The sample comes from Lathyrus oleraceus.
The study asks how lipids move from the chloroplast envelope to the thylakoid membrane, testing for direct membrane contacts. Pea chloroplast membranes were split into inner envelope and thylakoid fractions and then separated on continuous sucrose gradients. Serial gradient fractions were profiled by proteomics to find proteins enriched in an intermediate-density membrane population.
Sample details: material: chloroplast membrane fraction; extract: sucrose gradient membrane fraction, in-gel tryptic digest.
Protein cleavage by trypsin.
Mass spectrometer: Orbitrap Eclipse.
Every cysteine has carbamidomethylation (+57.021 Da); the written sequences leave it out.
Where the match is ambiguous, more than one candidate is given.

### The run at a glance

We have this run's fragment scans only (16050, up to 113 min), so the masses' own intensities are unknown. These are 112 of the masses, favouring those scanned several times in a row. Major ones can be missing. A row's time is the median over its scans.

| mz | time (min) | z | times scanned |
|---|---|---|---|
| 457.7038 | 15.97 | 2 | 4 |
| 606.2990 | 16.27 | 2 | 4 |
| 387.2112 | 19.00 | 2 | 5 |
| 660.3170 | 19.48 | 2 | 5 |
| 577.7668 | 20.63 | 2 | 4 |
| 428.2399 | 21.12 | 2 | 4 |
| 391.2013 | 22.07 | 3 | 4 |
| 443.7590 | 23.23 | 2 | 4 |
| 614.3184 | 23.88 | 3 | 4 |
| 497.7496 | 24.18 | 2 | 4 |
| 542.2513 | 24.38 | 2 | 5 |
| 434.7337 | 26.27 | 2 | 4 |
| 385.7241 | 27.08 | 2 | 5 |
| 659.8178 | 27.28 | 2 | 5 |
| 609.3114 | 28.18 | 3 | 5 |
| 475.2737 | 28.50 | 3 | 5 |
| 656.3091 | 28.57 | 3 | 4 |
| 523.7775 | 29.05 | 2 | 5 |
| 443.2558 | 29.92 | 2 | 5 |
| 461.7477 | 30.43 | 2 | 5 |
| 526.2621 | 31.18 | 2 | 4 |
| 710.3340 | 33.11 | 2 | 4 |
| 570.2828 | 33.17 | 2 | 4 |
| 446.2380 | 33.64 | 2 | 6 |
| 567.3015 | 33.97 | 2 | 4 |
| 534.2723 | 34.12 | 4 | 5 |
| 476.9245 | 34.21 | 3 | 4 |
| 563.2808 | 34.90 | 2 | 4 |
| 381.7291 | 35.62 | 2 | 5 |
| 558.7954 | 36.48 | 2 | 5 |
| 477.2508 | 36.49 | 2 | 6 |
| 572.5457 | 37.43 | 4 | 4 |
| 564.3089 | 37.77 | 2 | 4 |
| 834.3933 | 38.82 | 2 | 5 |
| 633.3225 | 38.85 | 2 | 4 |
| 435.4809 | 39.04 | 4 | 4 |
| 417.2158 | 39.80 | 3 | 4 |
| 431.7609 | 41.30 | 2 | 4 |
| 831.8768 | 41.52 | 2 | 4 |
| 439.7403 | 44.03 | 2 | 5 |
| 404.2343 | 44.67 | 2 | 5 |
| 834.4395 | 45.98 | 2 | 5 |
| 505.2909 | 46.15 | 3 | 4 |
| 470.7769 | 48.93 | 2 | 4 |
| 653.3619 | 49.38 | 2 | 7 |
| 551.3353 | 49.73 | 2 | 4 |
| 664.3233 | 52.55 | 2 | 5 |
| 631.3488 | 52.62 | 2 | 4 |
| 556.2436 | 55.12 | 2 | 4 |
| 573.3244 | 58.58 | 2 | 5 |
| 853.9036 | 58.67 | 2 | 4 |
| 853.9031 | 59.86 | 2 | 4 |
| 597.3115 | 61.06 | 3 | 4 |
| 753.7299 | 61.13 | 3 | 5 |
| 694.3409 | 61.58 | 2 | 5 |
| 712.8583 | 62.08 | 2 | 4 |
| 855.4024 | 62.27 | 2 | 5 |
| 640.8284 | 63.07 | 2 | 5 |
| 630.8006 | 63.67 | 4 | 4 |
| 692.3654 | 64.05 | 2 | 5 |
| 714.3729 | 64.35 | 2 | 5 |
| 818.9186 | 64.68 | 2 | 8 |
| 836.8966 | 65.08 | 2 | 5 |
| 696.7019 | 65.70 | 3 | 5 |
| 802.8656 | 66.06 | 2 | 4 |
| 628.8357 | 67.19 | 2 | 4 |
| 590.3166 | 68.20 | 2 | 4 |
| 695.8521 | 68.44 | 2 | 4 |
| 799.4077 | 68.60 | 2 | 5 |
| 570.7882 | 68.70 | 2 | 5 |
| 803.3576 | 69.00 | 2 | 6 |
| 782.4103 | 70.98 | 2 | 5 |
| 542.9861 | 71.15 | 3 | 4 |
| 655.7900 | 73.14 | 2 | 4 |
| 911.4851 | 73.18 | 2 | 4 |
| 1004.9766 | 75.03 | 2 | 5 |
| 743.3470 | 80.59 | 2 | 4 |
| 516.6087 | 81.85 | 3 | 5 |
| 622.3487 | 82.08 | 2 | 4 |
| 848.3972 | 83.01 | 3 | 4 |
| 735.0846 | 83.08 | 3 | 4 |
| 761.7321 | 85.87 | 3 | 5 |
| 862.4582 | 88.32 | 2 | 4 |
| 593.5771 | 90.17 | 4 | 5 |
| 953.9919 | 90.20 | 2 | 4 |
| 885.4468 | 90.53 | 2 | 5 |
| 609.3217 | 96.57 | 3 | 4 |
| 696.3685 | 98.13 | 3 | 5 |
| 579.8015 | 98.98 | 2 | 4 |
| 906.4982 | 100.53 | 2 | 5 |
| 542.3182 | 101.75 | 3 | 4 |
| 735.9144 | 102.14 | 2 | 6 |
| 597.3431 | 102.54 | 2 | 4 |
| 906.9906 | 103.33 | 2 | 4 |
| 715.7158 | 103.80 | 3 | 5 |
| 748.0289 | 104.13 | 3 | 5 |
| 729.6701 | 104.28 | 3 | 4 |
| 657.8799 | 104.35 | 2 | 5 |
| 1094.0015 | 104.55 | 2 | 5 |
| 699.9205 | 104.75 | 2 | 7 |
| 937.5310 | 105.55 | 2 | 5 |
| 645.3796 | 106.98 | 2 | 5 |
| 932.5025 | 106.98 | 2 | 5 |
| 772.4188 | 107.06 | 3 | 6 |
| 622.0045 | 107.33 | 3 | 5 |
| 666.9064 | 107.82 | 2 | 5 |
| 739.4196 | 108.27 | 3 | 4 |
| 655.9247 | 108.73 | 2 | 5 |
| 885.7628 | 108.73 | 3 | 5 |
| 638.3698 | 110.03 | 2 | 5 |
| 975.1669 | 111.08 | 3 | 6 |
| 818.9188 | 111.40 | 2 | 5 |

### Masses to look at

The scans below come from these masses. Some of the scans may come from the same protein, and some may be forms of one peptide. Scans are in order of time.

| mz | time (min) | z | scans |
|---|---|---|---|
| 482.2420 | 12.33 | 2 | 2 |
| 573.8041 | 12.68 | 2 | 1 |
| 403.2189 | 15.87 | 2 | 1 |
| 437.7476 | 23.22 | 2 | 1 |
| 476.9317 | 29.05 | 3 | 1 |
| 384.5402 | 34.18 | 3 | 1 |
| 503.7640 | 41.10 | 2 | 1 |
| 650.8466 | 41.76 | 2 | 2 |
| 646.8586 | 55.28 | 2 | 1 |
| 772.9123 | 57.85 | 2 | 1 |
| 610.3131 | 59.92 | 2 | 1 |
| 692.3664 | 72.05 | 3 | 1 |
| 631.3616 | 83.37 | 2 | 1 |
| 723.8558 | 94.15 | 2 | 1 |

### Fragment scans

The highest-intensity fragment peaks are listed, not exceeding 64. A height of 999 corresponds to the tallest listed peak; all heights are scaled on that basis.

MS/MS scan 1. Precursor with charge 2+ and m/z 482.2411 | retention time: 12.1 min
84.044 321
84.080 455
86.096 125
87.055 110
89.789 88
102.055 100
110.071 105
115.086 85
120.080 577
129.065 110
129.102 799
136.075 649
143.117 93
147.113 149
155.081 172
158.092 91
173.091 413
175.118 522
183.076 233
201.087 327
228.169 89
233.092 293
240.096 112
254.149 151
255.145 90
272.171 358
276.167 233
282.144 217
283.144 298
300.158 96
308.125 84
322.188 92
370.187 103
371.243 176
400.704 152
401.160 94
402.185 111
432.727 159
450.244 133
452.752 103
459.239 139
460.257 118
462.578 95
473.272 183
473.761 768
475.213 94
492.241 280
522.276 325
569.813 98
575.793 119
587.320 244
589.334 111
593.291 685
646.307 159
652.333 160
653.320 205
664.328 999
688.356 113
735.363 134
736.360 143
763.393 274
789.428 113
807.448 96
Marked peaks: E-H2O immonium = 84.04; a1 = 102.06; y1-NH3 = 158.09; a2 = 173.09; y1 = 175.12; b2-H2O = 183.08; b2 = 201.09; y2 = 276.17; b3-H2O = 282.14; b3 = 300.16; y4-NH3 = 475.21; y4 = 492.24; y5 = 593.29; y6 = 664.33; y7 = 763.39
Suggested sequence: EAVATSETR
How sure: confident
Next best: n/a
From: Uncharacterized protein (KIW84_074098, A0A9D4VSV0)

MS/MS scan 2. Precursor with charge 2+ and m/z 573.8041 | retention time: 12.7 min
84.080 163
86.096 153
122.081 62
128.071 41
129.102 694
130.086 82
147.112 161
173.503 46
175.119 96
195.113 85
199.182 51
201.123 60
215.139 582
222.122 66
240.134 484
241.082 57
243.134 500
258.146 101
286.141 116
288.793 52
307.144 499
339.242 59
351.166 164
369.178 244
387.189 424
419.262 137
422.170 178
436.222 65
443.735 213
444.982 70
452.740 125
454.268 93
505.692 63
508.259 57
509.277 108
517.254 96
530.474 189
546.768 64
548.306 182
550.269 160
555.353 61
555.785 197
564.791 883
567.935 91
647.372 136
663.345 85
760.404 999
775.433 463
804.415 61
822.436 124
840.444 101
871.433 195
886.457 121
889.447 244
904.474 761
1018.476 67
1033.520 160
Marked peaks: K-NH3 immonium = 84.08; L/I immonium = 86.10; y1-H2O = 129.10; y1-NH3 = 130.09; y1 = 147.11; a2 = 215.14; b2 = 243.13; internal AVES = 387.19; y4 = 419.26; y9-H2O 2+ = 443.74; y9 2+ = 452.74; y10-H2O 2+ = 508.26; y5 = 548.31; y6 = 647.37; y8 = 775.43; y9-H2O = 886.46; y9 = 904.47; y10 = 1033.52
Suggested sequence: LEEGAVESGKK
How sure: confident
Next best: n/a
From: prolycopene isomerase (KIW84_062501, A0A9D4W8L5)

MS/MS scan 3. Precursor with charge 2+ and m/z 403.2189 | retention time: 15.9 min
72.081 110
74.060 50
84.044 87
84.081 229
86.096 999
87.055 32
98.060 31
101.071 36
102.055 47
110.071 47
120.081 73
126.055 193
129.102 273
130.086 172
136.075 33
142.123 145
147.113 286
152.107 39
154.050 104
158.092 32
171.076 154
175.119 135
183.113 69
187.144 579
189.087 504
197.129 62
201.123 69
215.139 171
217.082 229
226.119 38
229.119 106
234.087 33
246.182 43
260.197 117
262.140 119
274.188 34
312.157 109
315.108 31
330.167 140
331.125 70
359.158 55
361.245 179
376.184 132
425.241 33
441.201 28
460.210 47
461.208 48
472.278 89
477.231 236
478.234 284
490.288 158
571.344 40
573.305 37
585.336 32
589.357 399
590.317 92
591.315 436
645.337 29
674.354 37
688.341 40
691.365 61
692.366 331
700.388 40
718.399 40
Marked peaks: V immonium = 72.08; T immonium = 74.06; E-H2O immonium = 84.04; K-NH3 immonium = 84.08; L/I immonium = 86.10; E immonium = 102.06; y1-H2O = 129.10; y1-NH3 = 130.09; y1 = 147.11; a2 = 189.09; b2 = 217.08; y2 = 260.20; internal VET-H2O = 312.16; internal VET = 330.17; y3 = 361.25; y4-H2O = 472.28; y4 = 490.29; y5-H2O = 571.34; y5 = 589.36; y6-H2O = 700.39; y6 = 718.40
Suggested sequence: SEVETLK
How sure: confident
Next best: n/a
From: Uncharacterized protein (KIW84_074098, A0A9D4VSV0)
Probable second peptide in the scan: ITITNDK (2+, m/z 402.73): b2 = 215.14; y2 = 262.14; y3 = 376.18; y4 = 477.23; y5 = 590.32; y6 = 691.37

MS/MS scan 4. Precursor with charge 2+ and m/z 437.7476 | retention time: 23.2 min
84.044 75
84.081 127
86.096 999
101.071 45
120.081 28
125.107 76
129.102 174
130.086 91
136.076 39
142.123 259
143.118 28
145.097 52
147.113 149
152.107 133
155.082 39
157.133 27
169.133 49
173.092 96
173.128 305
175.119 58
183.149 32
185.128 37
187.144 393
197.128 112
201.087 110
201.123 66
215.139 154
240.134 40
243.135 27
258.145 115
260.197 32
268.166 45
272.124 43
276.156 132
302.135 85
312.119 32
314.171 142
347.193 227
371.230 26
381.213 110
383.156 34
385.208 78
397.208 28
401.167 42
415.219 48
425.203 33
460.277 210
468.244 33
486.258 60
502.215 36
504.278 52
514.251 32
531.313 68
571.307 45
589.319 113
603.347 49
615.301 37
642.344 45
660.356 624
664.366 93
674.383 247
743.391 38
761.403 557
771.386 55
Marked peaks: E-H2O immonium = 84.04; K-NH3 immonium = 84.08; L/I immonium = 86.10; y1-H2O = 129.10; y1-NH3 = 130.09; internal TA-CO = 145.10; y1 = 147.11; internal TA-H2O = 155.08; internal LA-CO = 157.13; internal TA = 173.09; internal LA = 185.13; a2 = 187.14; b2-H2O = 197.13; internal AE = 201.09; b2 = 215.14; internal EL = 243.14; y2-H2O = 258.15; b3-H2O = 268.17; y2 = 276.16; internal TAE = 302.14; internal AEL = 314.17; y3 = 347.19; internal AELA = 385.21; b4-H2O = 397.21; b4 = 415.22; y4 = 460.28; y5-H2O = 571.31; y5 = 589.32; y6-H2O = 642.34; y6 = 660.36; y7-H2O = 743.39; y7 = 761.40
Suggested sequence: LTAELAEK
How sure: confident
Next best: n/a
From: Uncharacterized protein (KIW84_074098, A0A9D4VSV0)

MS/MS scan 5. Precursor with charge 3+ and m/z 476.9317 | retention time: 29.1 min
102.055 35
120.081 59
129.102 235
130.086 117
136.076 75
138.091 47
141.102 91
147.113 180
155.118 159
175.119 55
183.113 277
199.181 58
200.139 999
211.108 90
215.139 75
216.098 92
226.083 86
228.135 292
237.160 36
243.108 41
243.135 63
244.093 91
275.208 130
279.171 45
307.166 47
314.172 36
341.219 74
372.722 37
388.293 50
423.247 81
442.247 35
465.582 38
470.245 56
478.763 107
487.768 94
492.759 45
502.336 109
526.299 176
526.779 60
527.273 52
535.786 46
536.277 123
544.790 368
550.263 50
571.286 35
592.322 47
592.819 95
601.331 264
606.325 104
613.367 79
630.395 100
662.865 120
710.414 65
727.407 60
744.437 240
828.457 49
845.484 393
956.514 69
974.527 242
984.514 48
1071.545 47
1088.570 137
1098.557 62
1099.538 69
Marked peaks: E immonium = 102.06; y1-H2O = 129.10; y1-NH3 = 130.09; y1 = 147.11; a2 = 200.14; b2-NH3 = 211.11; internal TN = 216.10; internal NE-H2O = 226.08; b2 = 228.14; internal NQ = 243.11; internal NE = 244.09; y2 = 275.21; b3 = 341.22; y6 2+ = 372.72; y3 = 388.29; y7 2+ = 423.25; y8-H2O 2+ = 478.76; y8 2+ = 487.77; y4 = 502.34; y9-H2O 2+ = 535.79; y9-NH3 2+ = 536.28; y9 2+ = 544.79; y10-H2O 2+ = 592.32; y10-NH3 2+ = 592.82; y10 2+ = 601.33; y5-NH3 = 613.37; y5 = 630.40; y6-NH3 = 727.41; y6 = 744.44; y7-NH3 = 828.46; y7 = 845.48; y8-H2O = 956.51; y8 = 974.53; y9-NH3 = 1071.55; y9 = 1088.57
Suggested sequence: NLLNETNQNLKK
How sure: confident
Next best: n/a
From: Uncharacterized protein (KIW84_074098, A0A9D4VSV0)

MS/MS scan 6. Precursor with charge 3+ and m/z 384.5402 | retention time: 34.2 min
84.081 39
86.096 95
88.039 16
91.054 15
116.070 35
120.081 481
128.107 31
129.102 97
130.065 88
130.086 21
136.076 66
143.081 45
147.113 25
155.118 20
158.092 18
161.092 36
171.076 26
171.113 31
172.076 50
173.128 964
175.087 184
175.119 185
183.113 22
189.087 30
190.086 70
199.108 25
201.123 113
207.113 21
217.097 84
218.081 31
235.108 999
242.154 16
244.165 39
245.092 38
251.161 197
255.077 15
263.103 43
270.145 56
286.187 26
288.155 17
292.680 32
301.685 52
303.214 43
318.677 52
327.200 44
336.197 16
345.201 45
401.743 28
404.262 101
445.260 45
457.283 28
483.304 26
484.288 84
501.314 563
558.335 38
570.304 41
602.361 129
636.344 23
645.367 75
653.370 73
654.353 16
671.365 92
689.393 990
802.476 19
Marked peaks: K-NH3 immonium = 84.08; L/I immonium = 86.10; a1 = 88.04; F immonium = 120.08; y1-NH3 = 158.09; internal ST-CO = 161.09; internal ST-H2O = 171.08; internal TP-CO = 171.11; internal SI-CO = 173.13; y1 = 175.12; internal SI-H2O = 183.11; internal ST = 189.09; internal TP = 199.11; internal SI = 201.12; a2 = 235.11; y4-H2O 2+ = 242.15; b2-H2O = 245.09; y4 2+ = 251.16; b2 = 263.10; internal SIS-H2O = 270.15; y2-NH3 = 286.19; internal SIS = 288.16; y5-H2O 2+ = 292.68; y5 2+ = 301.69; y2 = 303.21; internal PTK = 327.20; y6-H2O 2+ = 336.20; y6 2+ = 345.20; y7 2+ = 401.74; y3 = 404.26; y8 2+ = 445.26; y4-H2O = 483.30; y4-NH3 = 484.29; y4 = 501.31; y5 = 602.36; y6 = 689.39; y7 = 802.48
Suggested sequence: DFSISTPTKR
How sure: confident
Next best: n/a
From: Uncharacterized protein (KIW84_074098, A0A9D4VSV0)

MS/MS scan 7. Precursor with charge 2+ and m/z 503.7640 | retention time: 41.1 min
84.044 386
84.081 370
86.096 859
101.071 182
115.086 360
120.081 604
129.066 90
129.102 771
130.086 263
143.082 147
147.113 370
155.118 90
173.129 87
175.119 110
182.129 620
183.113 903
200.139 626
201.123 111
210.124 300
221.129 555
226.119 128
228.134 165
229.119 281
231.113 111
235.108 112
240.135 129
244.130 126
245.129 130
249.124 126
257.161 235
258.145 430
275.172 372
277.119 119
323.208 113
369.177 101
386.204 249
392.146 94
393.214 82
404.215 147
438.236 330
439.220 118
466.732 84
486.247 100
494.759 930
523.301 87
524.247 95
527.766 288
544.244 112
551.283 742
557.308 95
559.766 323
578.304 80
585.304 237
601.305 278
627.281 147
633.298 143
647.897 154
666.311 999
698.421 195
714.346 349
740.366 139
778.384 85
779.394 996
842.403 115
Marked peaks: E-H2O immonium = 84.04; K-NH3 immonium = 84.08; L/I immonium = 86.10; a1 = 101.07; F immonium = 120.08; y1-H2O = 129.10; y1-NH3 = 130.09; y1 = 147.11; a2 = 200.14; internal LD-CO = 201.12; b2-H2O = 210.12; b2 = 228.13; internal LD = 229.12; internal FE-CO = 249.12; y2-H2O = 257.16; y2-NH3 = 258.15; y2 = 275.17; internal FE = 277.12; b3-H2O = 323.21; y3-H2O = 386.20; internal DFE = 392.15; y3 = 404.22; b4-H2O = 438.24; b4-NH3 = 439.22; precursor-H2O 2+ = 494.76; y4 = 551.28; b5-H2O = 585.30; y5 = 666.31; b6-H2O = 714.35; y6 = 779.39; b7-H2O = 842.40
Suggested sequence: QVLDFEQK
How sure: confident
Next best: n/a
From: Uncharacterized protein (KIW84_074098, A0A9D4VSV0)

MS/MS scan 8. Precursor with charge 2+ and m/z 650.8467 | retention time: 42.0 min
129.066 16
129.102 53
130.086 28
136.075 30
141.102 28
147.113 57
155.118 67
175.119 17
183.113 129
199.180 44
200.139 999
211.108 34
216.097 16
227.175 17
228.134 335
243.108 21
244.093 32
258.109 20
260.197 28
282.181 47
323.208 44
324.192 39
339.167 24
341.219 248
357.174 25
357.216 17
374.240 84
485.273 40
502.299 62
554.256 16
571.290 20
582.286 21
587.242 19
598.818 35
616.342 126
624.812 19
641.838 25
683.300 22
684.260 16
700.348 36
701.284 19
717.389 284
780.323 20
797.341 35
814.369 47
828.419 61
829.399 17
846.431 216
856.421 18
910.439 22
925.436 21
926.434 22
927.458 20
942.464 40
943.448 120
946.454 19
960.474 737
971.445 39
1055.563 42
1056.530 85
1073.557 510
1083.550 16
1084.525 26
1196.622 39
Relative to scan 5, this peptide measures about 128.09 Da lighter. Recurring here: scan 5's b2, b3 and y1. Moved by the same mass: that scan's y3 to 260.20 (y2 here), y4 to 374.24 (y3 here), y5 to 502.30 (y4 here), y6 to 616.34 (y5 here), y7 to 717.39 (y6 here).
Marked peaks: y1-H2O = 129.10; y1-NH3 = 130.09; y1 = 147.11; internal LL-CO = 199.18; a2 = 200.14; b2-NH3 = 211.11; internal TN = 216.10; internal LL = 227.18; b2 = 228.13; internal NQ = 243.11; internal NE = 244.09; y2 = 260.20; b3-H2O = 323.21; b3-NH3 = 324.19; internal LNE-H2O = 339.17; b3 = 341.22; internal LNE = 357.17; y3-NH3 = 357.22; y3 = 374.24; y4-NH3 = 485.27; y4 = 502.30; y5 = 616.34; precursor-H2O 2+ = 641.84; y6 = 717.39; y7-H2O = 828.42; y7-NH3 = 829.40; y7 = 846.43; b8 = 927.46; y8-H2O = 942.46; y8-NH3 = 943.45; y8 = 960.47; y9-NH3 = 1056.53; y9 = 1073.56
Suggested sequence: NLLNETNQNLK
How sure: confident
Next best: n/a
From: Uncharacterized protein (KIW84_074098, A0A9D4VSV0)

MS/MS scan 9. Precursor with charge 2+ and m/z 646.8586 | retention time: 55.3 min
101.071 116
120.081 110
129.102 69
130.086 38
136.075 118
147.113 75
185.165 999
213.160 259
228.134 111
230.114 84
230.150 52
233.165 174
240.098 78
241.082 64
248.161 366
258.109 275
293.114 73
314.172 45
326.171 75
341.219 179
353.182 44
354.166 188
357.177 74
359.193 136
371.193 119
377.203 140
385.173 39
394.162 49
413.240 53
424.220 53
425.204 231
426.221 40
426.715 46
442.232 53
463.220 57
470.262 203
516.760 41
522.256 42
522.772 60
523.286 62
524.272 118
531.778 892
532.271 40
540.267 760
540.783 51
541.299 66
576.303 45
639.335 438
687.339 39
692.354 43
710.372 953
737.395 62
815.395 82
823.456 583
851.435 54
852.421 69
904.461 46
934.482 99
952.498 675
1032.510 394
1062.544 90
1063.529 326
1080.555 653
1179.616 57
Marked peaks: Q immonium = 101.07; y1-H2O = 129.10; y1-NH3 = 130.09; Y immonium = 136.08; y1 = 147.11; a2 = 185.17; b2 = 213.16; internal VQ = 228.13; internal QE-CO = 230.11; y2-H2O = 230.15; internal QE-H2O = 240.10; y2 = 248.16; internal QE = 258.11; internal YE = 293.11; internal EIA = 314.17; b3 = 341.22; internal QEI-H2O = 353.18; internal VQE = 357.18; y3-H2O = 359.19; internal QEI = 371.19; y3 = 377.20; internal YET = 394.16; internal EIAV = 413.24; internal QEIA = 442.23; internal AVYE = 463.22; b4 = 470.26; y4-H2O = 522.26; y9-H2O 2+ = 531.78; y9-NH3 2+ = 532.27; y4 = 540.27; y9 2+ = 540.78; y5 = 639.34; y6 = 710.37; y7 = 823.46; y8-H2O = 934.48; y8 = 952.50; y9-H2O = 1062.54; y9-NH3 = 1063.53; y9 = 1080.56; y10 = 1179.62
Suggested sequence: LVQEIAVYETK
How sure: confident
Next best: n/a
From: Uncharacterized protein (KIW84_074098, A0A9D4VSV0)

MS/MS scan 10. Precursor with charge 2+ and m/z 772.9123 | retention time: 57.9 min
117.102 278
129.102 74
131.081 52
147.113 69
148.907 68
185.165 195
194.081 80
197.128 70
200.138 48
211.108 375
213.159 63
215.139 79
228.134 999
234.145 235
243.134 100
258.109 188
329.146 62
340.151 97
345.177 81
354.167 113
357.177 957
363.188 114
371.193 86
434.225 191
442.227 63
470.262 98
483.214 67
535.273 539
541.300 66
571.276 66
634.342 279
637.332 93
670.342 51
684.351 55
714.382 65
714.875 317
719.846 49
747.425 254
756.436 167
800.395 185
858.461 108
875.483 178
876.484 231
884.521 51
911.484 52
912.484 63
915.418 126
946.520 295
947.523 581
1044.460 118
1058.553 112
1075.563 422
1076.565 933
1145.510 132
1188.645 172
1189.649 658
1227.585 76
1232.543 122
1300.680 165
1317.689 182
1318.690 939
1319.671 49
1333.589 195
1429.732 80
Marked peaks: y1-H2O = 129.10; y1 = 147.11; a2 = 200.14; b2-NH3 = 211.11; internal EI-CO = 215.14; b2 = 228.13; y2 = 234.15; internal EI = 243.13; internal QE = 258.11; internal EAQ = 329.15; b3-NH3 = 340.15; y3-H2O = 345.18; b3 = 357.18; y3 = 363.19; internal QEI = 371.19; y4 = 434.23; internal IEAQ = 442.23; b4 = 470.26; y5 = 535.27; y6 = 634.34; b6 = 670.34; y7 = 747.43; y8-NH3 = 858.46; y8 = 875.48; b8 = 911.48; y9 = 946.52; y10 = 1075.56; y11 = 1188.65; y12 = 1317.69
Suggested sequence: VQEIEAQLVTAESK
How sure: confident
Next best: n/a
From: Uncharacterized protein (KIW84_074098, A0A9D4VSV0)
Probable second peptide in the scan: LVTSTEDYGIEYR (2+, m/z 773.38): b2 = 213.16; y5 = 637.33; y6 = 800.40; y7 = 915.42; y8 = 1044.46; y9 = 1145.51; y10 = 1232.54; y11 = 1333.59

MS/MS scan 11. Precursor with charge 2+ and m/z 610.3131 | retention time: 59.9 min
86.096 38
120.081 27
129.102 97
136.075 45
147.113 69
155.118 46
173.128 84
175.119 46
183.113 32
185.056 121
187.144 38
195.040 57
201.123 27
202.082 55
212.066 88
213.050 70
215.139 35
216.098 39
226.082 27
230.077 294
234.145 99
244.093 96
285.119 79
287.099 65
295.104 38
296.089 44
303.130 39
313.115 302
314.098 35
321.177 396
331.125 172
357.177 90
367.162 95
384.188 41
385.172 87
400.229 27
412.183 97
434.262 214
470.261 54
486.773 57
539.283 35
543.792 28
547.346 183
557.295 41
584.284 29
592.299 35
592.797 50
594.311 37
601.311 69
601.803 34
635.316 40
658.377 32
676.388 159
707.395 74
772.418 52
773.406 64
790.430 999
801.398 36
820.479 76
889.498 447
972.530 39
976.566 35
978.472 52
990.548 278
Marked peaks: L/I immonium = 86.10; y1-H2O = 129.10; y1 = 147.11; internal TV-CO = 173.13; internal TV-H2O = 183.11; internal TV = 201.12; a2 = 202.08; b2-H2O = 212.07; b2-NH3 = 213.05; internal NT = 216.10; internal NE-H2O = 226.08; b2 = 230.08; y2 = 234.15; internal NE = 244.09; a3 = 303.13; b3-H2O = 313.12; b3-NH3 = 314.10; y3 = 321.18; b3 = 331.13; internal NEL = 357.18; b4-H2O = 412.18; y4 = 434.26; internal NELL = 470.26; y9-H2O 2+ = 486.77; y10-H2O 2+ = 543.79; y5 = 547.35; precursor-H2O 2+ = 601.31; precursor-NH3 2+ = 601.80; y6-H2O = 658.38; y6 = 676.39; y7-H2O = 772.42; y7-NH3 = 773.41; y7 = 790.43; y8 = 889.50; y9-H2O = 972.53; y9 = 990.55
Suggested sequence: DNTVNELLSSK
How sure: confident
Next best: n/a
From: Uncharacterized protein (KIW84_074098, A0A9D4VSV0)

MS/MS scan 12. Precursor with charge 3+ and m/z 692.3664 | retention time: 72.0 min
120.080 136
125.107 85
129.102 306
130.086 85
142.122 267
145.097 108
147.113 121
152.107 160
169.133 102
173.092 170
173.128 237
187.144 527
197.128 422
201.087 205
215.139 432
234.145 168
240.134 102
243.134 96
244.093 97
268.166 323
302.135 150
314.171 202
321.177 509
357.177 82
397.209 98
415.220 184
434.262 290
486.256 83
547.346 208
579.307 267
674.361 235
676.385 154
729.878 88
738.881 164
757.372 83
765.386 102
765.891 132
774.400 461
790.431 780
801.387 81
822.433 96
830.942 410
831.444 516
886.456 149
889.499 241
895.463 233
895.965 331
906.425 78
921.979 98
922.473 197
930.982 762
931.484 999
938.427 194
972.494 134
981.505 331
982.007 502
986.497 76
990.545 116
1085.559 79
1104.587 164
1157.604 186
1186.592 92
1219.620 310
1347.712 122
Against scan 11, this peptide measures about 855.47 Da heavier. Recurring here: scan 11's y2, y3, y4, y5, y6, y7, y8 and y9. Shifted by that mass: scan 11's b3 to 1186.59 (b11 here).
Marked peaks: y1-H2O = 129.10; y1-NH3 = 130.09; internal TA-CO = 145.10; y1 = 147.11; internal TA = 173.09; a2 = 187.14; b2-H2O = 197.13; internal AE = 201.09; b2 = 215.14; y2 = 234.15; internal EL = 243.13; internal NE = 244.09; b3-H2O = 268.17; internal TAE = 302.14; internal AEL = 314.17; y3 = 321.18; internal NEL = 357.18; b4-H2O = 397.21; b4 = 415.22; y4 = 434.26; b9 2+ = 486.26; y5 = 547.35; y12 2+ = 674.36; y6 = 676.39; y13-H2O 2+ = 729.88; y13 2+ = 738.88; y14-NH3 2+ = 765.89; y14 2+ = 774.40; y7 = 790.43; y15-NH3 2+ = 822.43; y15 2+ = 830.94; y15 2+ 13C = 831.44; y16-H2O 2+ = 886.46; y8 = 889.50; y16 2+ = 895.46; y16 2+ 13C = 895.97; y17-H2O 2+ = 921.98; y17-NH3 2+ = 922.47; y17 2+ = 930.98; y17 2+ 13C = 931.48; y18-H2O 2+ = 972.49; y18 2+ = 981.51; y18 2+ 13C = 982.01; y9 = 990.55; y10 = 1104.59; b11 = 1186.59; y11 = 1219.62; y12 = 1347.71
Suggested sequence: LTAELAEKDNTVNELLSSK
How sure: confident
Next best: n/a
From: Uncharacterized protein (KIW84_074098, A0A9D4VSV0)

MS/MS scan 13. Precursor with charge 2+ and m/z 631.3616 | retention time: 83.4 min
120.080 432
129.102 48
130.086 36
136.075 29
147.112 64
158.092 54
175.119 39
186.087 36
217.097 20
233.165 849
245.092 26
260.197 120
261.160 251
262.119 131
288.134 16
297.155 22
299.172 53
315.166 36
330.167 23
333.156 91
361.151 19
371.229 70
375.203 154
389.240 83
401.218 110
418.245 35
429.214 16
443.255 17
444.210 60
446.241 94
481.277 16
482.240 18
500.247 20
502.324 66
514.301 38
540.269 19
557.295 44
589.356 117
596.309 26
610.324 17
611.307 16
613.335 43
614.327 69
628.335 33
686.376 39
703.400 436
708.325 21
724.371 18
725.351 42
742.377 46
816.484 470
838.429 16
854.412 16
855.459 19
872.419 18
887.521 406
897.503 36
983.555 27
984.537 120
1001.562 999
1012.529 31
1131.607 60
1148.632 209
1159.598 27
Marked peaks: F immonium = 120.08; y1-H2O = 129.10; y1-NH3 = 130.09; y1 = 147.11; internal NA-CO = 158.09; internal NA = 186.09; a2 = 233.17; y2 = 260.20; b2 = 261.16; internal FN = 262.12; internal LNS-H2O = 297.16; internal NAL = 299.17; internal LNS = 315.17; internal SLE = 330.17; internal FNA = 333.16; y3-H2O = 371.23; b3 = 375.20; y3 = 389.24; a4 = 418.25; b4-NH3 = 429.21; internal NSLE = 444.21; b4 = 446.24; y4 = 502.32; y5 = 589.36; y6-NH3 = 686.38; y6 = 703.40; y7 = 816.48; y8 = 887.52; y9-H2O = 983.56; y9-NH3 = 984.54; y9 = 1001.56; y10-NH3 = 1131.61; y10 = 1148.63
Suggested sequence: IFNALNSLELK
How sure: confident
Next best: n/a
From: prolycopene isomerase (KIW84_062501, A0A9D4W8L5)

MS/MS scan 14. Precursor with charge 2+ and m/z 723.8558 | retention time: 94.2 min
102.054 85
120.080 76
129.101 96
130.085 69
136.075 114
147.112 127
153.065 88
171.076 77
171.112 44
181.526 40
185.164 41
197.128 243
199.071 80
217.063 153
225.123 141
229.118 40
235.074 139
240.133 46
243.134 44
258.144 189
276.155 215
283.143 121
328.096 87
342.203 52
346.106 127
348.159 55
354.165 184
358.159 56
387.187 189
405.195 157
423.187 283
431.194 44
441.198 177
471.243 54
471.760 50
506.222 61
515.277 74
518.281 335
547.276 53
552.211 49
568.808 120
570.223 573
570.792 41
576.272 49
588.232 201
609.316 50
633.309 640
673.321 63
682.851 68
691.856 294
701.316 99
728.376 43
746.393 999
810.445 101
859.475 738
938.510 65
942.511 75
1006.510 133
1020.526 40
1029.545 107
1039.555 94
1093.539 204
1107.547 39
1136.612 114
Marked peaks: E immonium = 102.05; y1-H2O = 129.10; y1-NH3 = 130.09; y1 = 147.11; a2 = 197.13; internal SM(ox)-H2O = 217.06; b2 = 225.12; internal LD = 229.12; internal SM(ox) = 235.07; internal LE = 243.13; y2-H2O = 258.14; y2 = 276.16; internal ILD = 342.20; internal SM(ox)I = 348.16; b3 = 354.17; internal DLE = 358.16; y3-H2O = 387.19; y3 = 405.20; b4-H2O = 423.19; b4 = 441.20; internal LDLE = 471.24; y9-CH4SO 2+ = 515.28; y4 = 518.28; y9 2+ = 547.28; b5-H2O = 570.22; b5 = 588.23; y5 = 633.31; a6 = 673.32; precursor-CH4SO 2+ = 691.86; b6 = 701.32; y6-H2O = 728.38; y6 = 746.39; y7 = 859.48; y8-CH4SO = 942.51; y8 = 1006.51; y9-CH4SO = 1029.55; y9 = 1093.54; b10-CH4SO = 1107.55
Suggested sequence: (pyro)-QLESM(ox)ILDLEEK
How sure: confident
Next best: n/a
From: Uncharacterized protein (KIW84_074098, A0A9D4VSV0)

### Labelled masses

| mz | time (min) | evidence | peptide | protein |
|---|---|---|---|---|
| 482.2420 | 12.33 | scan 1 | EAVATSETR | Uncharacterized protein (A0A9D4VSV0) |
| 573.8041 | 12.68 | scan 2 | LEEGAVESGKK | prolycopene isomerase (A0A9D4W8L5) |
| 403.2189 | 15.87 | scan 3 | SEVETLK | Uncharacterized protein (A0A9D4VSV0) |
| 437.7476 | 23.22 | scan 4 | LTAELAEK | Uncharacterized protein (A0A9D4VSV0) |
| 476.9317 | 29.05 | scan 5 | NLLNETNQNLKK | Uncharacterized protein (A0A9D4VSV0) |
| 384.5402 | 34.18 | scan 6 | DFSISTPTKR | Uncharacterized protein (A0A9D4VSV0) |
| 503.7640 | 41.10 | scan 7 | QVLDFEQK | Uncharacterized protein (A0A9D4VSV0) |
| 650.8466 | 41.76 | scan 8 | NLLNETNQNLK | Uncharacterized protein (A0A9D4VSV0) |
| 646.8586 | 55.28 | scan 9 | LVQEIAVYETK | Uncharacterized protein (A0A9D4VSV0) |
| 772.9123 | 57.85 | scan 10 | VQEIEAQLVTAESK | Uncharacterized protein (A0A9D4VSV0) |
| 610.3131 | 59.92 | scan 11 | DNTVNELLSSK | Uncharacterized protein (A0A9D4VSV0) |
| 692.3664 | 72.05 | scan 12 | LTAELAEKDNTVNELLSSK | Uncharacterized protein (A0A9D4VSV0) |
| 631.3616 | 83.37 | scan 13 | IFNALNSLELK | prolycopene isomerase (A0A9D4W8L5) |
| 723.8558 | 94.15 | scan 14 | (pyro)-QLESM(ox)ILDLEEK | Uncharacterized protein (A0A9D4VSV0) |

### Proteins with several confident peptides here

- Scans 1, 3, 4, 5, 6, 7, 8, 9, 10, 11, 12 and 14: 12 peptides of Uncharacterized protein (KIW84_074098, A0A9D4VSV0). These scans cover residues 988-996, 1038-1048, 1056-1074, 1103-1126, 1139-1145, 1158-1171, 1262-1269 and 1297-1306 of its 1360 residues.
- Scans 2 and 13: 2 peptides of prolycopene isomerase (KIW84_062501, A0A9D4W8L5). These scans cover residues 93-103 and 241-251 of its 627 residues.